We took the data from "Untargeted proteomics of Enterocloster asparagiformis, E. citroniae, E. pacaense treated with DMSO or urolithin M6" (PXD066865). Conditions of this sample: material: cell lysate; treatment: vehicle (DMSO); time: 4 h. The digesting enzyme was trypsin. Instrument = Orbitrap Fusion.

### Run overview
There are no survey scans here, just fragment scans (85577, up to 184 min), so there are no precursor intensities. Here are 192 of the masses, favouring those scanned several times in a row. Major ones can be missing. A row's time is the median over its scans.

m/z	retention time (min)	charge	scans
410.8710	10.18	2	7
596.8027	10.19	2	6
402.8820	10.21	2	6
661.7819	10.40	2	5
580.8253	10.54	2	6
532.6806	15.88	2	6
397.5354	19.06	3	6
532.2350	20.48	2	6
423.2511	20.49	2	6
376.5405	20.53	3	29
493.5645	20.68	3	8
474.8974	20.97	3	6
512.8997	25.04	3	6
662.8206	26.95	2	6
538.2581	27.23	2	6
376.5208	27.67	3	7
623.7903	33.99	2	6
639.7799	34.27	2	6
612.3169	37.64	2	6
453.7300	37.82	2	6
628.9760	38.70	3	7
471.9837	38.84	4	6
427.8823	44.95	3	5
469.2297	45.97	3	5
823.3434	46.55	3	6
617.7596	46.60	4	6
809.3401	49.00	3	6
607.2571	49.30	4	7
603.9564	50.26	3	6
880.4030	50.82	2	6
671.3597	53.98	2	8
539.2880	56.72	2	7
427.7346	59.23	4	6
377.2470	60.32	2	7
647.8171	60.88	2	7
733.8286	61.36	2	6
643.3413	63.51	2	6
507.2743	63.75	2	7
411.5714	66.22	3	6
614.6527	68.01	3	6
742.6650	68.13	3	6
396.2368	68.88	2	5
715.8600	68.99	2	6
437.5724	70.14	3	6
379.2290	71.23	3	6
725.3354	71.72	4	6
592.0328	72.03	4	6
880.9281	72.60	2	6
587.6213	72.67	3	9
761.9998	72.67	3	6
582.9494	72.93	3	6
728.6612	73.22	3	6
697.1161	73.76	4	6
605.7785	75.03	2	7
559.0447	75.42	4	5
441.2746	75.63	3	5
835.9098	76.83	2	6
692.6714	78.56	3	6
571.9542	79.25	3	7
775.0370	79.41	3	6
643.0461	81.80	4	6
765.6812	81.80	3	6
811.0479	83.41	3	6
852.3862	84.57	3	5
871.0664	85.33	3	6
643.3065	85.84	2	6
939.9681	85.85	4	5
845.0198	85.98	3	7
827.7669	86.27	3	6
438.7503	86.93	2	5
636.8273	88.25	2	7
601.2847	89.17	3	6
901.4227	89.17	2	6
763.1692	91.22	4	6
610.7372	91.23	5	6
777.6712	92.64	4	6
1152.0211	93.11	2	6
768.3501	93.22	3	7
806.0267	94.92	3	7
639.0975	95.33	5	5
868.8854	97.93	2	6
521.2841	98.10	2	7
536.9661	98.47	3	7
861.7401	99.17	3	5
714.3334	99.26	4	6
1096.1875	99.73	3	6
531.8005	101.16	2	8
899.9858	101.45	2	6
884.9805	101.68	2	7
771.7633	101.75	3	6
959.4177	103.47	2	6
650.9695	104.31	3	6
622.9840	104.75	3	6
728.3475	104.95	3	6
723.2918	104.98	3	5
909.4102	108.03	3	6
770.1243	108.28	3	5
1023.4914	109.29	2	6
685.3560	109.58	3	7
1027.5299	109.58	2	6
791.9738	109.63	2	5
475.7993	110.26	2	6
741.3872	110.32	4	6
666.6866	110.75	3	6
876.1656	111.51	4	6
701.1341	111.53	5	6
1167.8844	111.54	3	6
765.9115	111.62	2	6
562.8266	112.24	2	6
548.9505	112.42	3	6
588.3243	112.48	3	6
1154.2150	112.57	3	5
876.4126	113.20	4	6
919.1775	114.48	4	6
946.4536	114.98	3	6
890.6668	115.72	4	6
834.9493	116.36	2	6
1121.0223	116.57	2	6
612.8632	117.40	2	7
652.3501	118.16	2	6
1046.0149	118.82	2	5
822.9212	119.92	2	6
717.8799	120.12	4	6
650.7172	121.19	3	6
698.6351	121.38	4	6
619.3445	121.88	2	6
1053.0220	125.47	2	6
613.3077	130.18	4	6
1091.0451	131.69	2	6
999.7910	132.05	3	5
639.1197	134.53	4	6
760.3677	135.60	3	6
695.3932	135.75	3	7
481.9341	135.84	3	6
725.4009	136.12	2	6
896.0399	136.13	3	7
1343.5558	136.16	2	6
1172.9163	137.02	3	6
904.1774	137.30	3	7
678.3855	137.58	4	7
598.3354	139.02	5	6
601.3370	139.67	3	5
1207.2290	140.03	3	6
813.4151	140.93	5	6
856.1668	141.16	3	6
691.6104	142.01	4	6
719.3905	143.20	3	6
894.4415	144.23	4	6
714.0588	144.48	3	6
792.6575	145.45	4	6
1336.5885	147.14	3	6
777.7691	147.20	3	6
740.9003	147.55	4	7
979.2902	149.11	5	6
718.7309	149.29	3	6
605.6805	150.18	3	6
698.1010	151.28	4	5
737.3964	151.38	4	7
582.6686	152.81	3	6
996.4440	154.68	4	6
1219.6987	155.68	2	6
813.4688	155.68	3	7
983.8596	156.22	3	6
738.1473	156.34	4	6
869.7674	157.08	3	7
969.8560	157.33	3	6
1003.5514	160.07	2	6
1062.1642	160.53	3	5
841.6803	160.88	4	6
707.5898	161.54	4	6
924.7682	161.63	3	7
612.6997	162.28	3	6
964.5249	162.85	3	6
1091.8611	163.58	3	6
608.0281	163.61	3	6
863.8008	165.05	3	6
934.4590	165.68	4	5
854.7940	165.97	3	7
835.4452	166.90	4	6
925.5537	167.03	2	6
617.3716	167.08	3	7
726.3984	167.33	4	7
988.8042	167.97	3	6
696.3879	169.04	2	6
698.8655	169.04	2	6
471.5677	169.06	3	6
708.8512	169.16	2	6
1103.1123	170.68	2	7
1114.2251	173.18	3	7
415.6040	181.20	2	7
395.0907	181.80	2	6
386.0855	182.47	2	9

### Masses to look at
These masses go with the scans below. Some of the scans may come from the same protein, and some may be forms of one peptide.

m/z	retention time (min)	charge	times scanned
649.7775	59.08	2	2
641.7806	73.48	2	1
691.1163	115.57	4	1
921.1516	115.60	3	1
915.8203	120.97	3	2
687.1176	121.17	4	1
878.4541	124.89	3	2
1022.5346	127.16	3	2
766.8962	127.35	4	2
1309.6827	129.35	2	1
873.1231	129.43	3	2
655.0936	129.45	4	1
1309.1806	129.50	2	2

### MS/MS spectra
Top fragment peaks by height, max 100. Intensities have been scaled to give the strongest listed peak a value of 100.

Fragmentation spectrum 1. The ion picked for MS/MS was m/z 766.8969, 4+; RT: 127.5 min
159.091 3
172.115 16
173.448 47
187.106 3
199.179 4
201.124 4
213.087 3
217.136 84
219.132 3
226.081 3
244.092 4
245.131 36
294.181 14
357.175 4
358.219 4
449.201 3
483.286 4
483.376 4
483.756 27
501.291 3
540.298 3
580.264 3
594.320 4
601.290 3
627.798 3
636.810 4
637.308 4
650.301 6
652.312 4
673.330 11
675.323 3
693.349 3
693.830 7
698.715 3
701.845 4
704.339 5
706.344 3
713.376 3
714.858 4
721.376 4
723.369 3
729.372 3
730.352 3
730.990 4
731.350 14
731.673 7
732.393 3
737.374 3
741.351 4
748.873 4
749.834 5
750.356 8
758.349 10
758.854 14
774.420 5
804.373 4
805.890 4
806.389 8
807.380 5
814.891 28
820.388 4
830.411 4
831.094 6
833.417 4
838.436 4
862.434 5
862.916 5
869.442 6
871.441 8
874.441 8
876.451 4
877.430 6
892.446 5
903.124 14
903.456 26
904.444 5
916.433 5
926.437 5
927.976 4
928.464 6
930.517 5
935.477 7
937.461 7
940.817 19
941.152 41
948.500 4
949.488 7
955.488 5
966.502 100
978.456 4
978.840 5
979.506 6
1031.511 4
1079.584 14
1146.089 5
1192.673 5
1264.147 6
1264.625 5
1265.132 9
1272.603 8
Proposed peptide: MILSETVEQREEALNELIPFQKGDFK
Estimated probability: 99%
Peak assignments: y2 (294.181), y5 (594.320), y7 (869.442), y8 (966.502), y8 2+ (483.756), y9 (1079.584), y9 2+ (540.298), y10 (1192.673), y18 3+ (721.376), y19 2+ (1146.089), y21 3+ (831.094), y23 3+ (903.124), y24 3+ (940.817), b2 (245.131), b3 (358.219), b7 (774.420), b8 (903.456), b9 (1031.511), b13 2+ (758.854), y4-NH3 (449.201), y8-H2O (948.500), y8-NH3 (949.488), b13-NH3 2+ (750.356), a2 (217.136), int LS (201.124), int NE-H2O (226.081), int NE (244.092), int VEQ (357.175), int PFQKGD (673.330), y24 3+ iso1 (941.152)

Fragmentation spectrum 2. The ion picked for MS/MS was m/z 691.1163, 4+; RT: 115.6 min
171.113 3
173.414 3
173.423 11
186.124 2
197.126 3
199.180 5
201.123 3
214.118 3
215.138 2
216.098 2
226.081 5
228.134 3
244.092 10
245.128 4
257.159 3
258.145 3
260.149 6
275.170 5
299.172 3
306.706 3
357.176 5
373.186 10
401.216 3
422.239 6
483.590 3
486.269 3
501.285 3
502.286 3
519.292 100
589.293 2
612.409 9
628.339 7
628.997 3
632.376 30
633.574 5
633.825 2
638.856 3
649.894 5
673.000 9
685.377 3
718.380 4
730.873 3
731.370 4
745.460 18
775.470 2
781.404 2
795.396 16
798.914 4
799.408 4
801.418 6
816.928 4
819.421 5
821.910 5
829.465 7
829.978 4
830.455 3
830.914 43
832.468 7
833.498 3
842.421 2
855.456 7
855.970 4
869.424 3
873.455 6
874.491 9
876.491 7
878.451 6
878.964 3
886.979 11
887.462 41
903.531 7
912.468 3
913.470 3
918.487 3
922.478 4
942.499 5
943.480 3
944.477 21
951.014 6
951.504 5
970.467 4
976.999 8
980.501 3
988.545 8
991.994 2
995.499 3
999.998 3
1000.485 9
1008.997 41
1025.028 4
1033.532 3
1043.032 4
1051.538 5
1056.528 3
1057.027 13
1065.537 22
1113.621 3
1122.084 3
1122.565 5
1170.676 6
Proposed peptide: KM(ox)ILSETVEQREEALNELIPFQK
Estimated probability: 99%
Peak assignments: y2 (275.170), y3 (422.239), y4 (519.292), y4 2+ (260.149), y5 (632.376), y6 (745.460), y8 (988.545), y15 2+ (922.478), y22 3+ (878.451), b6 (718.380), b7 (819.421), b8 (918.487), b12 2+ (730.873), b13 2+ (795.396), b14 2+ (830.914), b15 2+ (887.462), b16 2+ (944.477), b17 2+ (1008.997), b17 3+ (673.000), b18 2+ (1065.537), b19 2+ (1122.084), y2-H2O (257.159), y2-NH3 (258.145), y4-H2O (501.285), y15-H2O 2+ (913.470), b7-H2O (801.418), b7-H2O 2+ (401.216), b14-H2O 2+ (821.910), b17-H2O 2+ (999.998), b17-NH3 2+ (1000.485), b18-H2O 2+ (1056.528), b18-NH3 2+ (1057.027), int LS (201.123), int NE-CO (216.098), int NE-H2O (226.081), int LN (228.134), int NE (244.092), int PF (245.128), int ALN (299.172), int VEQ (357.176), int PFQ (373.186), int IPFQ (486.269), b12 2+ iso1 (731.370)

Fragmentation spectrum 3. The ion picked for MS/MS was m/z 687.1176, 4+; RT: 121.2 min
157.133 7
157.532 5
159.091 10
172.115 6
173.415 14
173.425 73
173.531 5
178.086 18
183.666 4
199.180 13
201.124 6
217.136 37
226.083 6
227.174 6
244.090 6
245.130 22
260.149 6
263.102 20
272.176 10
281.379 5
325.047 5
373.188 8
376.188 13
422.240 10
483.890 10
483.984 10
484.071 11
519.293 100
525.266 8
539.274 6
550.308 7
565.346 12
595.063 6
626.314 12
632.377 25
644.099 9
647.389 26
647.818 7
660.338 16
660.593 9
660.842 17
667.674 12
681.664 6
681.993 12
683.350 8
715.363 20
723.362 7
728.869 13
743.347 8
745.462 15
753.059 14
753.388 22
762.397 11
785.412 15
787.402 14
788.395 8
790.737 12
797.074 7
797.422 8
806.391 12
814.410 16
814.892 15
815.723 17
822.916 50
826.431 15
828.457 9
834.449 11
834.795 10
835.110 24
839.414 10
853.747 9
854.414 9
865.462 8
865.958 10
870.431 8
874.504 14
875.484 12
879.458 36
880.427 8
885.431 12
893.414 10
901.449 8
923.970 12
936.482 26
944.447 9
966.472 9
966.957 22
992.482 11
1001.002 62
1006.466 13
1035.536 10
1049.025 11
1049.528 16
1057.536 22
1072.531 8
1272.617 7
Compared with scan 2, the neutral mass is about 15.99 Da lighter. Recurring here: scan 2's y3, y4, y4 2+, y5 and y6. Shifted by that mass, divided by the ion's charge: that scan's b13 2+ to 787.402, b14 2+ to 822.916, b15 2+ to 879.458, b16 2+ to 936.482, b17 2+ to 1001.002.
Proposed peptide: KMILSETVEQREEALNELIPFQK
Estimated probability: 90%
Peak assignments: y3 (422.240), y4 (519.293), y4 2+ (260.149), y5 (632.377), y6 (745.462), y7 (874.504), b13 2+ (787.402), b13 3+ (525.266), b14 2+ (822.916), b15 2+ (879.458), b16 2+ (936.482), b17 2+ (1001.002), b17 3+ (667.674), b18 2+ (1057.536), b14-NH3 2+ (814.410), b17-NH3 2+ (992.482), b18-NH3 2+ (1049.025), int PFQ (373.188), b18-NH3 2+ iso1 (1049.528)

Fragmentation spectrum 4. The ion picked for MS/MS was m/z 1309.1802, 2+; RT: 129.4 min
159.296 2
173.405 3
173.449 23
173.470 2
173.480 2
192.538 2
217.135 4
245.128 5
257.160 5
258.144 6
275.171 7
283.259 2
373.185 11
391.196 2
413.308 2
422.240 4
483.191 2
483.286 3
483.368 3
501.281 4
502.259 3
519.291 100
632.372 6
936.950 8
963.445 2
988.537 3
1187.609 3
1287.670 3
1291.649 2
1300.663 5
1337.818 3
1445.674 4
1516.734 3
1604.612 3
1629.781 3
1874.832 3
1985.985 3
Relative to scan 3, this peptide measures about 128.10 Da lighter. Shared peaks include that scan's y3, y4 and y5. Moved by the same mass, divided by the ion's charge: scan 3's b17 2+ to 936.950 (b16 2+ here).
Proposed peptide: MILSETVEQREEALNELIPFQK
Estimated probability: 90%
Peak assignments: y2 (275.171), y3 (422.240), y4 (519.291), y5 (632.372), y8 (988.537), b2 (245.128), b10 (1187.609), b12 (1445.674), b13 (1516.734), b16 2+ (936.950), b17 (1985.985), y2-H2O (257.160), y2-NH3 (258.144), y4-H2O (501.281), y4-NH3 (502.259), a2 (217.135), p-NH3 2+ (1300.663), int PFQ (373.185)

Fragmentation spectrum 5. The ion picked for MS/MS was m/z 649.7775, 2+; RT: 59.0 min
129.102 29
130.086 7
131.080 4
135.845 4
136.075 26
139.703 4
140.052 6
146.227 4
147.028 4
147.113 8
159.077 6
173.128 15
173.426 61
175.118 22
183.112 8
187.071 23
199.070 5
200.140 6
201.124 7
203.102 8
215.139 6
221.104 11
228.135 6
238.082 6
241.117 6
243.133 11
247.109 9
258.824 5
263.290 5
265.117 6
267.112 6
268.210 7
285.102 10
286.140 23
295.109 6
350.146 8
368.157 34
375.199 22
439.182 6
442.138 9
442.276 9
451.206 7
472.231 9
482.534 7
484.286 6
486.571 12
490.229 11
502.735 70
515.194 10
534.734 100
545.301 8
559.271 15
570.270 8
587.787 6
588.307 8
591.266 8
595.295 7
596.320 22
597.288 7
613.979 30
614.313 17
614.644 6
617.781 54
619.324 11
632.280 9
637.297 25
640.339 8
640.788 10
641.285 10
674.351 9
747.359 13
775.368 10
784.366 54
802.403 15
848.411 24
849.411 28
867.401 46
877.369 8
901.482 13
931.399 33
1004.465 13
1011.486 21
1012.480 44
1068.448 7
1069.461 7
Proposed peptide: TEHM(ox)FFDAER
Estimated probability: 99%
Peak assignments: y1 (175.118), y3 (375.199), y4 (490.229), y5 (637.297), y6 (784.366), y7 (931.399), y8 (1068.448), y8 2+ (534.734), b3 (368.157), b4 (515.194), y7-CH4SO (867.401), y8-CH4SO (1004.465), y8-CH4SO 2+ (502.735), b3-H2O (350.146), a2 (203.102), p-CH4SO 2+ (617.781)

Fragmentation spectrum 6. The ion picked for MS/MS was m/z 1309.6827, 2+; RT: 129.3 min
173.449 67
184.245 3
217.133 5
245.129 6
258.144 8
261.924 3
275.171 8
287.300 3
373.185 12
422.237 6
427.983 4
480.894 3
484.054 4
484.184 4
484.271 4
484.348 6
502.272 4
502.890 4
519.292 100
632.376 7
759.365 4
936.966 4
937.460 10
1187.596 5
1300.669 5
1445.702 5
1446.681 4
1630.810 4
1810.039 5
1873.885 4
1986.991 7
Proposed peptide: MILSETVEQ(deam)REEALNELIPFQK
Estimated probability: 50%
Alternative assignments: MILSETVEQREEALNELIPFQK picked at isotope +1 - 40%
The extra dalton could be deamidation or an isotope peak.
Peak assignments under the best match: y2 (275.171), y3 (422.237), y4 (519.292), y5 (632.376), y20 2+ (1187.596), b2 (245.129), b12 (1446.681), b13 2+ (759.365), b14 (1630.810), b16 (1873.885), b16 2+ (937.460), b17 (1986.991), y2-NH3 (258.144), y4-NH3 (502.272), a2 (217.133), p-H2O 2+ (1300.669), int PFQ (373.185)

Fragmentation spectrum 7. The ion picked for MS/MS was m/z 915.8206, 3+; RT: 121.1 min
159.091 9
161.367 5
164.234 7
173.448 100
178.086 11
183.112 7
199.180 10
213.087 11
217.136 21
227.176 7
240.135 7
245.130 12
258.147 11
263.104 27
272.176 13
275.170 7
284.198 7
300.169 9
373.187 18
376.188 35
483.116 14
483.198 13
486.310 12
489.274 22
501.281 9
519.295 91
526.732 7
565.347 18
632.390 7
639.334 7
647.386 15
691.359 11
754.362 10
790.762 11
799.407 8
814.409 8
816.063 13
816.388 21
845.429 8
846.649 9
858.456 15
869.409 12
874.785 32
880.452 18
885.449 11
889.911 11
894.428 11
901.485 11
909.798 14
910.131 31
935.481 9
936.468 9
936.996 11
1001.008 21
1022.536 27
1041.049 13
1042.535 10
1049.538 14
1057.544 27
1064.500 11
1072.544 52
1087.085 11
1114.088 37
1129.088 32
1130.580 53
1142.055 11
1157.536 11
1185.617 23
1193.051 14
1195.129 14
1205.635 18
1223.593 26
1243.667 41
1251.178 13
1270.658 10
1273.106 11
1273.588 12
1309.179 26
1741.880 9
Same neutral mass as scan 3, in a different charge state and at about the same time. Shared peaks include that scan's b16 2+, b17 2+, b18 2+ and y4.
Proposed peptide: KMILSETVEQREEALNELIPFQK
Estimated probability: 90%
Peak assignments: y2 (275.170), y4 (519.295), y17 2+ (1022.536), y19 2+ (1130.580), y21 2+ (1243.667), y22 2+ (1309.179), b4 (486.310), b16 2+ (936.468), b17 2+ (1001.008), b18 2+ (1057.544), b19 2+ (1114.088), y2-NH3 (258.147), y4-H2O (501.281), b14-NH3 2+ (814.409), p-NH3 3+ (910.131), int PFQ (373.187)

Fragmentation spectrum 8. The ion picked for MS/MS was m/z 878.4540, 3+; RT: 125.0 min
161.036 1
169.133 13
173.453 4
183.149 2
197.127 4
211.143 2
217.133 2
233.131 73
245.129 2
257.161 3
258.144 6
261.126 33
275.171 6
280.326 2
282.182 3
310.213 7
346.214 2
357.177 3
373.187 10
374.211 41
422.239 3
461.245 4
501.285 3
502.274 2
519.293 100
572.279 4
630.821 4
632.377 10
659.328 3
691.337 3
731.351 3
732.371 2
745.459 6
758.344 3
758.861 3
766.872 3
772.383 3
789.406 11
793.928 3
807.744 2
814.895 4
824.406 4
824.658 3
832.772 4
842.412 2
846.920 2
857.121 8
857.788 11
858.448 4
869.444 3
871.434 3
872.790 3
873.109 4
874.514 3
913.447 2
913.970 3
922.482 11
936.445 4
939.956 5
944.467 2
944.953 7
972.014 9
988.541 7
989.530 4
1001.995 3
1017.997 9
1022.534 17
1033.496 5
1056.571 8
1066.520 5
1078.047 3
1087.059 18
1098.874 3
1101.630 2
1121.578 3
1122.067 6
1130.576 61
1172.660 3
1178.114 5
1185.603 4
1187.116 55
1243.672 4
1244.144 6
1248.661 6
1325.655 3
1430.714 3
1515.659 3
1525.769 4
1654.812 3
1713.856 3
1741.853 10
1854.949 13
Against scan 4, the neutral mass is about 15.99 Da heavier. Shared peaks include scan 4's y2, y3, y4, y5 and y8. Moved by the same mass, divided by the ion's charge: that scan's b2 to 261.126, b16 2+ to 944.953.
Proposed peptide: M(ox)ILSETVEQREEALNELIPFQK
Estimated probability: 99%
Peak assignments: y2 (275.171), y3 (422.239), y4 (519.293), y5 (632.377), y6 (745.459), y7 (874.514), y8 (988.541), y9 (1101.630), y10 (1172.660), y13 2+ (793.928), y15 2+ (922.482), y16 2+ (972.014), y17 2+ (1022.534), y18 2+ (1087.059), y19 2+ (1130.576), y20 2+ (1187.116), y21 2+ (1243.672), b2 (261.126), b3 (374.211), b4 (461.245), b6 (691.337), b12 2+ (731.351), b13 2+ (766.872), b16 2+ (944.953), y2-H2O (257.161), y2-NH3 (258.144), y4-H2O (501.285), y15-NH3 2+ (913.970), y18-H2O 2+ (1078.047), y19-H2O 2+ (1121.578), y19-NH3 2+ (1122.067), y20-H2O 2+ (1178.114), b2-CH4SO (197.127), b3-CH4SO (310.213), b5-H2O (572.279), b7-H2O (772.383), b10-H2O (1185.603), b13-NH3 2+ (758.344), b14-NH3 2+ (814.895), b15-H2O (1741.853), b15-H2O 2+ (871.434), b16-NH3 2+ (936.445), a2 (233.131), a3 (346.214), p-CH4SO 3+ (857.121), p-NH3 3+ (872.790), int IP-CO (183.149), int IP (211.143), int PF-CO (217.133), int PF (245.129), int VEQ (357.177), int PFQ (373.187)

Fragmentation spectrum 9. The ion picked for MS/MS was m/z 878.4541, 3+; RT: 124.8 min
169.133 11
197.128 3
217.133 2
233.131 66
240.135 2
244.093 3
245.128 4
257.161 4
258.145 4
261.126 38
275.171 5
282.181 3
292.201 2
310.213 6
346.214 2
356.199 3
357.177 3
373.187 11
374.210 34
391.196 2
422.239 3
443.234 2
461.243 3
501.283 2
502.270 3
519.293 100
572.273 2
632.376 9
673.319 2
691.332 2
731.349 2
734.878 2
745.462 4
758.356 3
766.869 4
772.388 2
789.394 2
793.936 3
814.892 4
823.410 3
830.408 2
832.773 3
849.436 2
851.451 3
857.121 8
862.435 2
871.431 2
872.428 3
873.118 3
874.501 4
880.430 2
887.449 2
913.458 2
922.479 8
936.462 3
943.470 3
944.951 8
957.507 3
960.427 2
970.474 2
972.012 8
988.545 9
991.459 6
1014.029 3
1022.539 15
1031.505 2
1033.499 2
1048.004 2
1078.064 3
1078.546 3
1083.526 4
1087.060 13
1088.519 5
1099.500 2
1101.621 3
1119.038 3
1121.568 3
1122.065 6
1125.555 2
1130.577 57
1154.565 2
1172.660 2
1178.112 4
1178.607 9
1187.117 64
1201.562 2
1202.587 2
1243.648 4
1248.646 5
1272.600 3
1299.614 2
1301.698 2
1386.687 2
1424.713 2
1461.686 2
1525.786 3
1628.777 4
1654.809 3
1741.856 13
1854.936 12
Same precursor as scan 8 and at about the same time. Recurring here: scan 8's y13 2+, y15 2+, y16 2+, y17 2+, y18 2+, y19 2+, y20 2+ and y21 2+.
Proposed peptide: M(ox)ILSETVEQREEALNELIPFQK
Estimated probability: 99%
Peak assignments: y2 (275.171), y3 (422.239), y4 (519.293), y5 (632.376), y6 (745.462), y7 (874.501), y8 (988.545), y9 (1101.621), y10 (1172.660), y11 (1301.698), y13 2+ (793.936), y15 2+ (922.479), y16 2+ (972.012), y17 2+ (1022.539), y18 2+ (1087.060), y19 2+ (1130.577), y20 2+ (1187.117), y21 2+ (1243.648), b2 (261.126), b3 (374.210), b4 (461.243), b6 (691.332), b12 (1461.686), b12 2+ (731.349), b13 2+ (766.869), b14 2+ (823.410), b15 2+ (880.430), b16 2+ (944.951), y2-H2O (257.161), y2-NH3 (258.145), y4-H2O (501.283), y4-NH3 (502.270), y17-NH3 2+ (1014.029), y18-H2O 2+ (1078.064), y18-NH3 2+ (1078.546), y19-H2O 2+ (1121.568), y19-NH3 2+ (1122.065), y20-H2O 2+ (1178.112), y20-NH3 2+ (1178.607), b2-CH4SO (197.128), b3-CH4SO (310.213), b3-H2O (356.199), b4-H2O (443.234), b5-H2O (572.273), b6-H2O (673.319), b7-H2O (772.388), b13-NH3 2+ (758.356), b14-NH3 (1628.777), b14-NH3 2+ (814.892), b15-H2O 2+ (871.431), a2 (233.131), a3 (346.214), p-CH4SO 3+ (857.121), int PF-CO (217.133), int NE (244.093), int PF (245.128), int VEQ (357.177), int PFQ (373.187)

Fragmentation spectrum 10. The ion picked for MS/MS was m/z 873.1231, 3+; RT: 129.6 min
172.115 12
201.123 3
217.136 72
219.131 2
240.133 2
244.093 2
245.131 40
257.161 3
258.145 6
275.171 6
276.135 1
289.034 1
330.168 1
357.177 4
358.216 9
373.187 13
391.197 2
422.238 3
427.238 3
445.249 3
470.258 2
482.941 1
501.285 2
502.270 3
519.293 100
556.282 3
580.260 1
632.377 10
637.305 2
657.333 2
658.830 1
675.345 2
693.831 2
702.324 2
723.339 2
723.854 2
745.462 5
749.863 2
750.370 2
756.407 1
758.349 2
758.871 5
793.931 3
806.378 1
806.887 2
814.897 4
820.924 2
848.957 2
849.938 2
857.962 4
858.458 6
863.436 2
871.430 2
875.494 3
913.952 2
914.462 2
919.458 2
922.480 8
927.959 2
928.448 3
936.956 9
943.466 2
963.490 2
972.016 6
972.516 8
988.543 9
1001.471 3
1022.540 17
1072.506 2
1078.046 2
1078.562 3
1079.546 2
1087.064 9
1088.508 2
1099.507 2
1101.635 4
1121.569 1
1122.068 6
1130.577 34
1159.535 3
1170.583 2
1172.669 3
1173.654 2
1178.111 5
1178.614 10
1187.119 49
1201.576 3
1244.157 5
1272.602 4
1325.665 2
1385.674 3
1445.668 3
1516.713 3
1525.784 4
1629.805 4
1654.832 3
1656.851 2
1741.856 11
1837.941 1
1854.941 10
Same neutral mass as scan 4, in a different charge state and at about the same time. Recurring here: scan 4's b2, b16 2+, y2, y3, y4, y5 and y8.
Proposed peptide: MILSETVEQREEALNELIPFQK
Estimated probability: 99%
Peak assignments: y2 (275.171), y3 (422.238), y4 (519.293), y5 (632.377), y6 (745.462), y8 (988.543), y9 (1101.635), y10 (1172.669), y13 2+ (793.931), y14 2+ (857.962), y15 2+ (922.480), y16 2+ (972.016), y17 2+ (1022.540), y18 2+ (1087.064), y19 2+ (1130.577), y20 2+ (1187.119), b2 (245.131), b3 (358.216), b4 (445.249), b6 (675.345), b11 2+ (658.830), b13 2+ (758.871), b14 (1629.805), b16 2+ (936.956), y2-H2O (257.161), y2-NH3 (258.145), y4-H2O (501.285), y4-NH3 (502.270), y14-H2O 2+ (848.957), y18-H2O 2+ (1078.046), y19-H2O 2+ (1121.569), y19-NH3 2+ (1122.068), y20-H2O 2+ (1178.111), y20-NH3 2+ (1178.614), b4-H2O (427.238), b5-H2O (556.282), b6-H2O (657.333), b10-NH3 (1170.583), b13-H2O 2+ (749.863), b15-H2O 2+ (863.436), b16-H2O 2+ (927.959), b16-NH3 2+ (928.448), a2 (217.136), int LS (201.123), int NE (244.093), int FQ (276.135), int LSE (330.168), int VEQ (357.177), int PFQ (373.187), int LNEL (470.258), b13-H2O 2+ iso1 (750.370), y14 2+ iso1 (858.458), y16 2+ iso1 (972.516)

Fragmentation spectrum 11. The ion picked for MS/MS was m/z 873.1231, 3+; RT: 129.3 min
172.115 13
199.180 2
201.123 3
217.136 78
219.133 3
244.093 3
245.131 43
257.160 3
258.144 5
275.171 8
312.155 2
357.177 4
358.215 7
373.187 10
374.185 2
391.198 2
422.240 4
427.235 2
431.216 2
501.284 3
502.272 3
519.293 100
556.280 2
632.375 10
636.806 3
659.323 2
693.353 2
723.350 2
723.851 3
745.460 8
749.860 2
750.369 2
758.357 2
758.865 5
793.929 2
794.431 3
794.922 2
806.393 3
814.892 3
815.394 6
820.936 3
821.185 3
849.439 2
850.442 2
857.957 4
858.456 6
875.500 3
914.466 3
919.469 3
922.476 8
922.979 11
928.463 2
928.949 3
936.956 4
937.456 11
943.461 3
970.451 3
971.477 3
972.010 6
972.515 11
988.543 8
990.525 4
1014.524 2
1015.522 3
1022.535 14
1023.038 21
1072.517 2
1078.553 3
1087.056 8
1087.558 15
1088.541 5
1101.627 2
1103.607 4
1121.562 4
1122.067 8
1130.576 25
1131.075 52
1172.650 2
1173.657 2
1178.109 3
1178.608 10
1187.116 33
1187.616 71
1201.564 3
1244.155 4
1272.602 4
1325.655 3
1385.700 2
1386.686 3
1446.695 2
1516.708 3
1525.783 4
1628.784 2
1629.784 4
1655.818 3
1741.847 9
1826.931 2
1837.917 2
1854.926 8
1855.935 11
Same precursor as scan 10 and at about the same time. Shared peaks include that scan's y13 2+, y14 2+, y15 2+, y16 2+, y17 2+, y18 2+, y19 2+ and y20 2+.
Proposed peptide: MILSETVEQREEALNELIPFQK
Estimated probability: 99%
Peak assignments: y2 (275.171), y3 (422.240), y4 (519.293), y5 (632.375), y6 (745.460), y8 (988.543), y9 (1101.627), y13 2+ (793.929), y14 2+ (857.957), y15 2+ (922.476), y16 2+ (972.010), y17 2+ (1022.535), y18 2+ (1087.056), y19 2+ (1130.576), y20 2+ (1187.116), b2 (245.131), b3 (358.215), b10 (1187.616), b12 2+ (723.350), b13 2+ (758.865), b16 2+ (936.956), y2-H2O (257.160), y2-NH3 (258.144), y4-H2O (501.284), y14-NH3 2+ (849.439), y15-NH3 (1826.931), y18-NH3 2+ (1078.553), y19-H2O 2+ (1121.562), y19-NH3 2+ (1122.067), y20-H2O 2+ (1178.109), y20-NH3 2+ (1178.608), b4-H2O (427.235), b5-H2O (556.280), b13-H2O 2+ (749.860), a2 (217.136), int LS (201.123), int NE (244.093), int VEQ (357.177), int PFQ (373.187), b12 2+ iso1 (723.851), y13 2+ iso1 (794.431), y14 2+ iso1 (858.456), y15 2+ iso1 (922.979), y16 2+ iso1 (972.515), y17 2+ iso1 (1023.038), y18 2+ iso1 (1087.558), y19 2+ iso1 (1131.075)

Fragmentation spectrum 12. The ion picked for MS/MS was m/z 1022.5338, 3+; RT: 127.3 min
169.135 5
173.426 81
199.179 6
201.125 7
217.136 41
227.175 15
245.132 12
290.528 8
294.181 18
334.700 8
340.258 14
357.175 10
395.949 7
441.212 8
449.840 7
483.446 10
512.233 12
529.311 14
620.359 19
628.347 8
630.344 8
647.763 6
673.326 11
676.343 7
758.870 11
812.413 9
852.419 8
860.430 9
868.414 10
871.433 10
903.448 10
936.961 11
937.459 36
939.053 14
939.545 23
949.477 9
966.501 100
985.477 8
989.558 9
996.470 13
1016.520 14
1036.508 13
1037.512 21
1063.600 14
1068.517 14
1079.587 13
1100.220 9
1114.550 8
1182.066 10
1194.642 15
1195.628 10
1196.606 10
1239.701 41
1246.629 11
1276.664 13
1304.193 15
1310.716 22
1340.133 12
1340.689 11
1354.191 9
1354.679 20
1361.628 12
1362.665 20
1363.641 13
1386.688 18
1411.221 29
Proposed peptide: MILSETVEQREEALN(deam)ELIPFQKGDFK
Estimated probability: 45%
Alternative assignments: MILSETVEQREEALNELIPFQKGDFK picked at isotope +1 - 40%
The extra dalton could be deamidation or an isotope peak.
Peak assignments under the best match: y2 (294.181), y8 (966.501), y9 (1079.587), y21 2+ (1246.629), y23 2+ (1354.679), y24 2+ (1411.221), b2 (245.132), b8 (903.448), b13 2+ (758.870), b16 2+ (937.459), b24 2+ (1386.688), y7-NH3 (852.419), y8-NH3 (949.477), b17-NH3 2+ (985.477), a2 (217.136), p-H2O 3+ (1016.520), int VEQ (357.175), int PFQKGD (673.326)

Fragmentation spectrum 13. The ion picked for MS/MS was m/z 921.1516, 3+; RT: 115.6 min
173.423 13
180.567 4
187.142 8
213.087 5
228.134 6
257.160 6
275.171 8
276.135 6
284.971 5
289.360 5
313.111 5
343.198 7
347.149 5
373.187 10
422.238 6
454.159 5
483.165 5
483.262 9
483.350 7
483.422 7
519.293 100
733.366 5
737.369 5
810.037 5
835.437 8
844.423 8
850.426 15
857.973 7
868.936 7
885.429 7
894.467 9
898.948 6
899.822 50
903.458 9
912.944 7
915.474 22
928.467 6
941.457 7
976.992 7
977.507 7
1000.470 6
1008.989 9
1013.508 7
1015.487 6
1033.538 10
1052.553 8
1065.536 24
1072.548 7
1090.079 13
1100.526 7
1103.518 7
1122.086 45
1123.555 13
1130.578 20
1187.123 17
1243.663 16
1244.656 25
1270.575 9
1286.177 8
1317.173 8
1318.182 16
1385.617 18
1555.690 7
Same neutral mass as scan 2, in a different charge state and at about the same time. Recurring here: scan 2's b17 2+, b18 2+, b19 2+, y2, y3 and y4.
Proposed peptide: KM(ox)ILSETVEQREEALNELIPFQK
Estimated probability: 90%
Peak assignments: y2 (275.171), y3 (422.238), y4 (519.293), y14 2+ (857.973), y19 2+ (1130.578), y20 2+ (1187.123), y21 2+ (1243.663), y22 2+ (1317.173), b2 (276.135), b17 2+ (1008.989), b18 2+ (1065.536), b19 2+ (1122.086), y2-H2O (257.160), b17-NH3 2+ (1000.470), p-CH4SO 3+ (899.822), p-NH3 3+ (915.474), int LN (228.134), int PFQ (373.187)

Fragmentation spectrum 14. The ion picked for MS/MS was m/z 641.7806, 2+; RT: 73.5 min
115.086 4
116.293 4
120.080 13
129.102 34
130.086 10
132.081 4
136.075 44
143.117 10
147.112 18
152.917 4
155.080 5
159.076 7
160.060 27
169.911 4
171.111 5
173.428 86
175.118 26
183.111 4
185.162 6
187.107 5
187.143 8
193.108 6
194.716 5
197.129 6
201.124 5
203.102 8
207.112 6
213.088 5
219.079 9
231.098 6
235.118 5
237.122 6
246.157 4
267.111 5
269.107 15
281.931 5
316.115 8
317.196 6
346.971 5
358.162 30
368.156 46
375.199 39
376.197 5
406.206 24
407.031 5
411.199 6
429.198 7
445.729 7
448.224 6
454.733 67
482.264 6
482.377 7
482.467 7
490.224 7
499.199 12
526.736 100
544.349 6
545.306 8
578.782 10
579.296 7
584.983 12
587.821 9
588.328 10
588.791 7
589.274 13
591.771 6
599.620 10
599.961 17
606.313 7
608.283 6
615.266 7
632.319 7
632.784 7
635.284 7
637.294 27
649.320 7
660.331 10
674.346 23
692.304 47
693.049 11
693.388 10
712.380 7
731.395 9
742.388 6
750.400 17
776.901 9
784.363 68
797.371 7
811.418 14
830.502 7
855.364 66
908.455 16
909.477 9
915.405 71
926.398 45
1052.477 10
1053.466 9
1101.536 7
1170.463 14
Relative to scan 5, this peptide measures about 15.99 Da lighter. Recurring here: scan 5's b3, y1, y3, y4, y5 and y6. Shifted by that mass, divided by the ion's charge: that scan's b4 to 499.199, y7 to 915.405, y8 2+ to 526.736.
Proposed peptide: TEHMFFDAER
Estimated probability: 99%
Peak assignments: y1 (175.118), y3 (375.199), y4 (490.224), y5 (637.294), y6 (784.363), y7 (915.405), y8 2+ (526.736), b2 (231.098), b3 (368.156), b4 (499.199), b2-H2O (213.088), a2 (203.102), int DAE (316.115), imm F (120.080)

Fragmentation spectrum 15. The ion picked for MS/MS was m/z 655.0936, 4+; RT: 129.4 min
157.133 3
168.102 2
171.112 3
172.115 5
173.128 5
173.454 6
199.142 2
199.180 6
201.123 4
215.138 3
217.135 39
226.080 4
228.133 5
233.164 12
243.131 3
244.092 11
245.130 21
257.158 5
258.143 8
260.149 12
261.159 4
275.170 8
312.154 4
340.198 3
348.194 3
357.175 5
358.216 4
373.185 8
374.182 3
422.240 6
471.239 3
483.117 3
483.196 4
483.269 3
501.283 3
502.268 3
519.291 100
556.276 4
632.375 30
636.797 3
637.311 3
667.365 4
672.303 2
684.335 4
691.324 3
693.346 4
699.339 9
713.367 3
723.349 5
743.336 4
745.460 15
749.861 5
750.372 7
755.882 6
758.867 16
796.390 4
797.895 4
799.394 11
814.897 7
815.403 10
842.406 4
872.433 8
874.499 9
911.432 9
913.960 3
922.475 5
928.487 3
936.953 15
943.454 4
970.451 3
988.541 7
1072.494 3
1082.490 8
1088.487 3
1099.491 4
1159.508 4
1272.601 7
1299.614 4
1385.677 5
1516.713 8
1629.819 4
The same neutral mass as scan 4, in a different charge state and at about the same time. Recurring here: scan 4's b2, b13, b16 2+, y2, y3, y4, y5 and y8.
Proposed peptide: MILSETVEQREEALNELIPFQK
Estimated probability: 99%
Peak assignments: y2 (275.170), y3 (422.240), y4 (519.291), y4 2+ (260.149), y5 (632.375), y6 (745.460), y7 (874.499), y8 (988.541), y15 2+ (922.475), b2 (245.130), b3 (358.216), b12 2+ (723.349), b13 (1516.713), b13 2+ (758.867), b14 (1629.819), b14 2+ (815.403), b15 2+ (872.433), b16 2+ (936.953), y2-H2O (257.158), y2-NH3 (258.143), y4-H2O (501.283), y4-NH3 (502.268), y15-NH3 2+ (913.960), b5-H2O (556.276), b11-NH3 (1299.614), b13-H2O 2+ (749.861), a2 (217.135), int LS-CO (173.128), int LS (201.123), int EL-CO (215.138), int NE-H2O (226.080), int LN (228.133), int EL (243.131), int NE (244.092), int VEQ (357.175), int PFQ (373.185)

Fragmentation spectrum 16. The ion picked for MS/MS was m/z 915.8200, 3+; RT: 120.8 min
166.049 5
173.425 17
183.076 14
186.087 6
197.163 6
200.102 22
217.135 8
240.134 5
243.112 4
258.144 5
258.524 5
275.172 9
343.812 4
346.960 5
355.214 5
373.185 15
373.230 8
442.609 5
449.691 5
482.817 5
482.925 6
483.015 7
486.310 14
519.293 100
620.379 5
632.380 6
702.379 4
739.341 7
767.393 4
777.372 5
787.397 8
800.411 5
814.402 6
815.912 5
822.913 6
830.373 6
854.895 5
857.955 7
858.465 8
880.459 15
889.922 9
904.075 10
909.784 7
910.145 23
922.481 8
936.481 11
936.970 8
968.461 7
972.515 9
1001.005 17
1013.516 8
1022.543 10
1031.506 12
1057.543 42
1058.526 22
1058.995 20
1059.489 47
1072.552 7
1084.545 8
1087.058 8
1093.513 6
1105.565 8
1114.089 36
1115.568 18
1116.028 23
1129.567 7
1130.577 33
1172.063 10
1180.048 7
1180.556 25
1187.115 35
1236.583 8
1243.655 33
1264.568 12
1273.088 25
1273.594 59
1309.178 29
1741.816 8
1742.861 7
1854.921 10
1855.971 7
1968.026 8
Same precursor as scan 7 and at about the same time. Shared peaks include scan 7's b18 2+, b19 2+, y2, y4, y17 2+, y19 2+, y21 2+ and y22 2+.
Proposed peptide: KMILSETVEQREEALNELIPFQK
Estimated probability: 99%
Peak assignments: y2 (275.172), y4 (519.293), y5 (632.380), y14 2+ (857.955), y15 2+ (922.481), y17 2+ (1022.543), y18 2+ (1087.058), y19 2+ (1130.577), y20 2+ (1187.115), y21 2+ (1243.655), y22 2+ (1309.178), b3 (373.230), b4 (486.310), b6 (702.379), b13 2+ (787.397), b14 2+ (822.913), b16 2+ (936.481), b17 2+ (1001.005), b18 2+ (1057.543), b19 2+ (1114.089), y2-NH3 (258.144), b2-NH3 (243.112), b3-H2O (355.214), b14-NH3 2+ (814.402), b16-NH3 (1854.921), b19-NH3 2+ (1105.565), p-NH3 3+ (910.145), int PFQ (373.185)

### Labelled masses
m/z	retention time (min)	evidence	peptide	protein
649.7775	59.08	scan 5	TEHM(ox)FFDAER	ppdK
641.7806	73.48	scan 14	TEHMFFDAER	ppdK
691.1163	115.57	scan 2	KM(ox)ILSETVEQREEALNELIPFQK	ppdK
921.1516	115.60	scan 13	KM(ox)ILSETVEQREEALNELIPFQK	ppdK
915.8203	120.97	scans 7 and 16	KMILSETVEQREEALNELIPFQK	ppdK
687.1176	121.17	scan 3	KMILSETVEQREEALNELIPFQK	ppdK
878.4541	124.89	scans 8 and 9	M(ox)ILSETVEQREEALNELIPFQK	ppdK
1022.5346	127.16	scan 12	MILSETVEQREEALN(deam)ELIPFQKGDFK (uncertain)	ppdK
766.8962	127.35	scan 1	MILSETVEQREEALNELIPFQKGDFK	ppdK
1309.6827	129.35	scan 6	MILSETVEQ(deam)REEALNELIPFQK (uncertain)	ppdK
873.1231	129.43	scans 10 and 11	MILSETVEQREEALNELIPFQK	ppdK
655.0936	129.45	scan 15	MILSETVEQREEALNELIPFQK	ppdK
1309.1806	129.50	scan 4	MILSETVEQREEALNELIPFQK	ppdK

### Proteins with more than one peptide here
- Scans 1, 2, 3, 4, 5, 6, 7, 8, 9, 10, 11, 12, 13, 14, 15 and 16: 4 peptides of Pyruvate, phosphate dikinase (ppdK, A0A3E2VQK9, Enterocloster citroniae). These scans cover residues 564-573 and 579-605 of its 876 residues.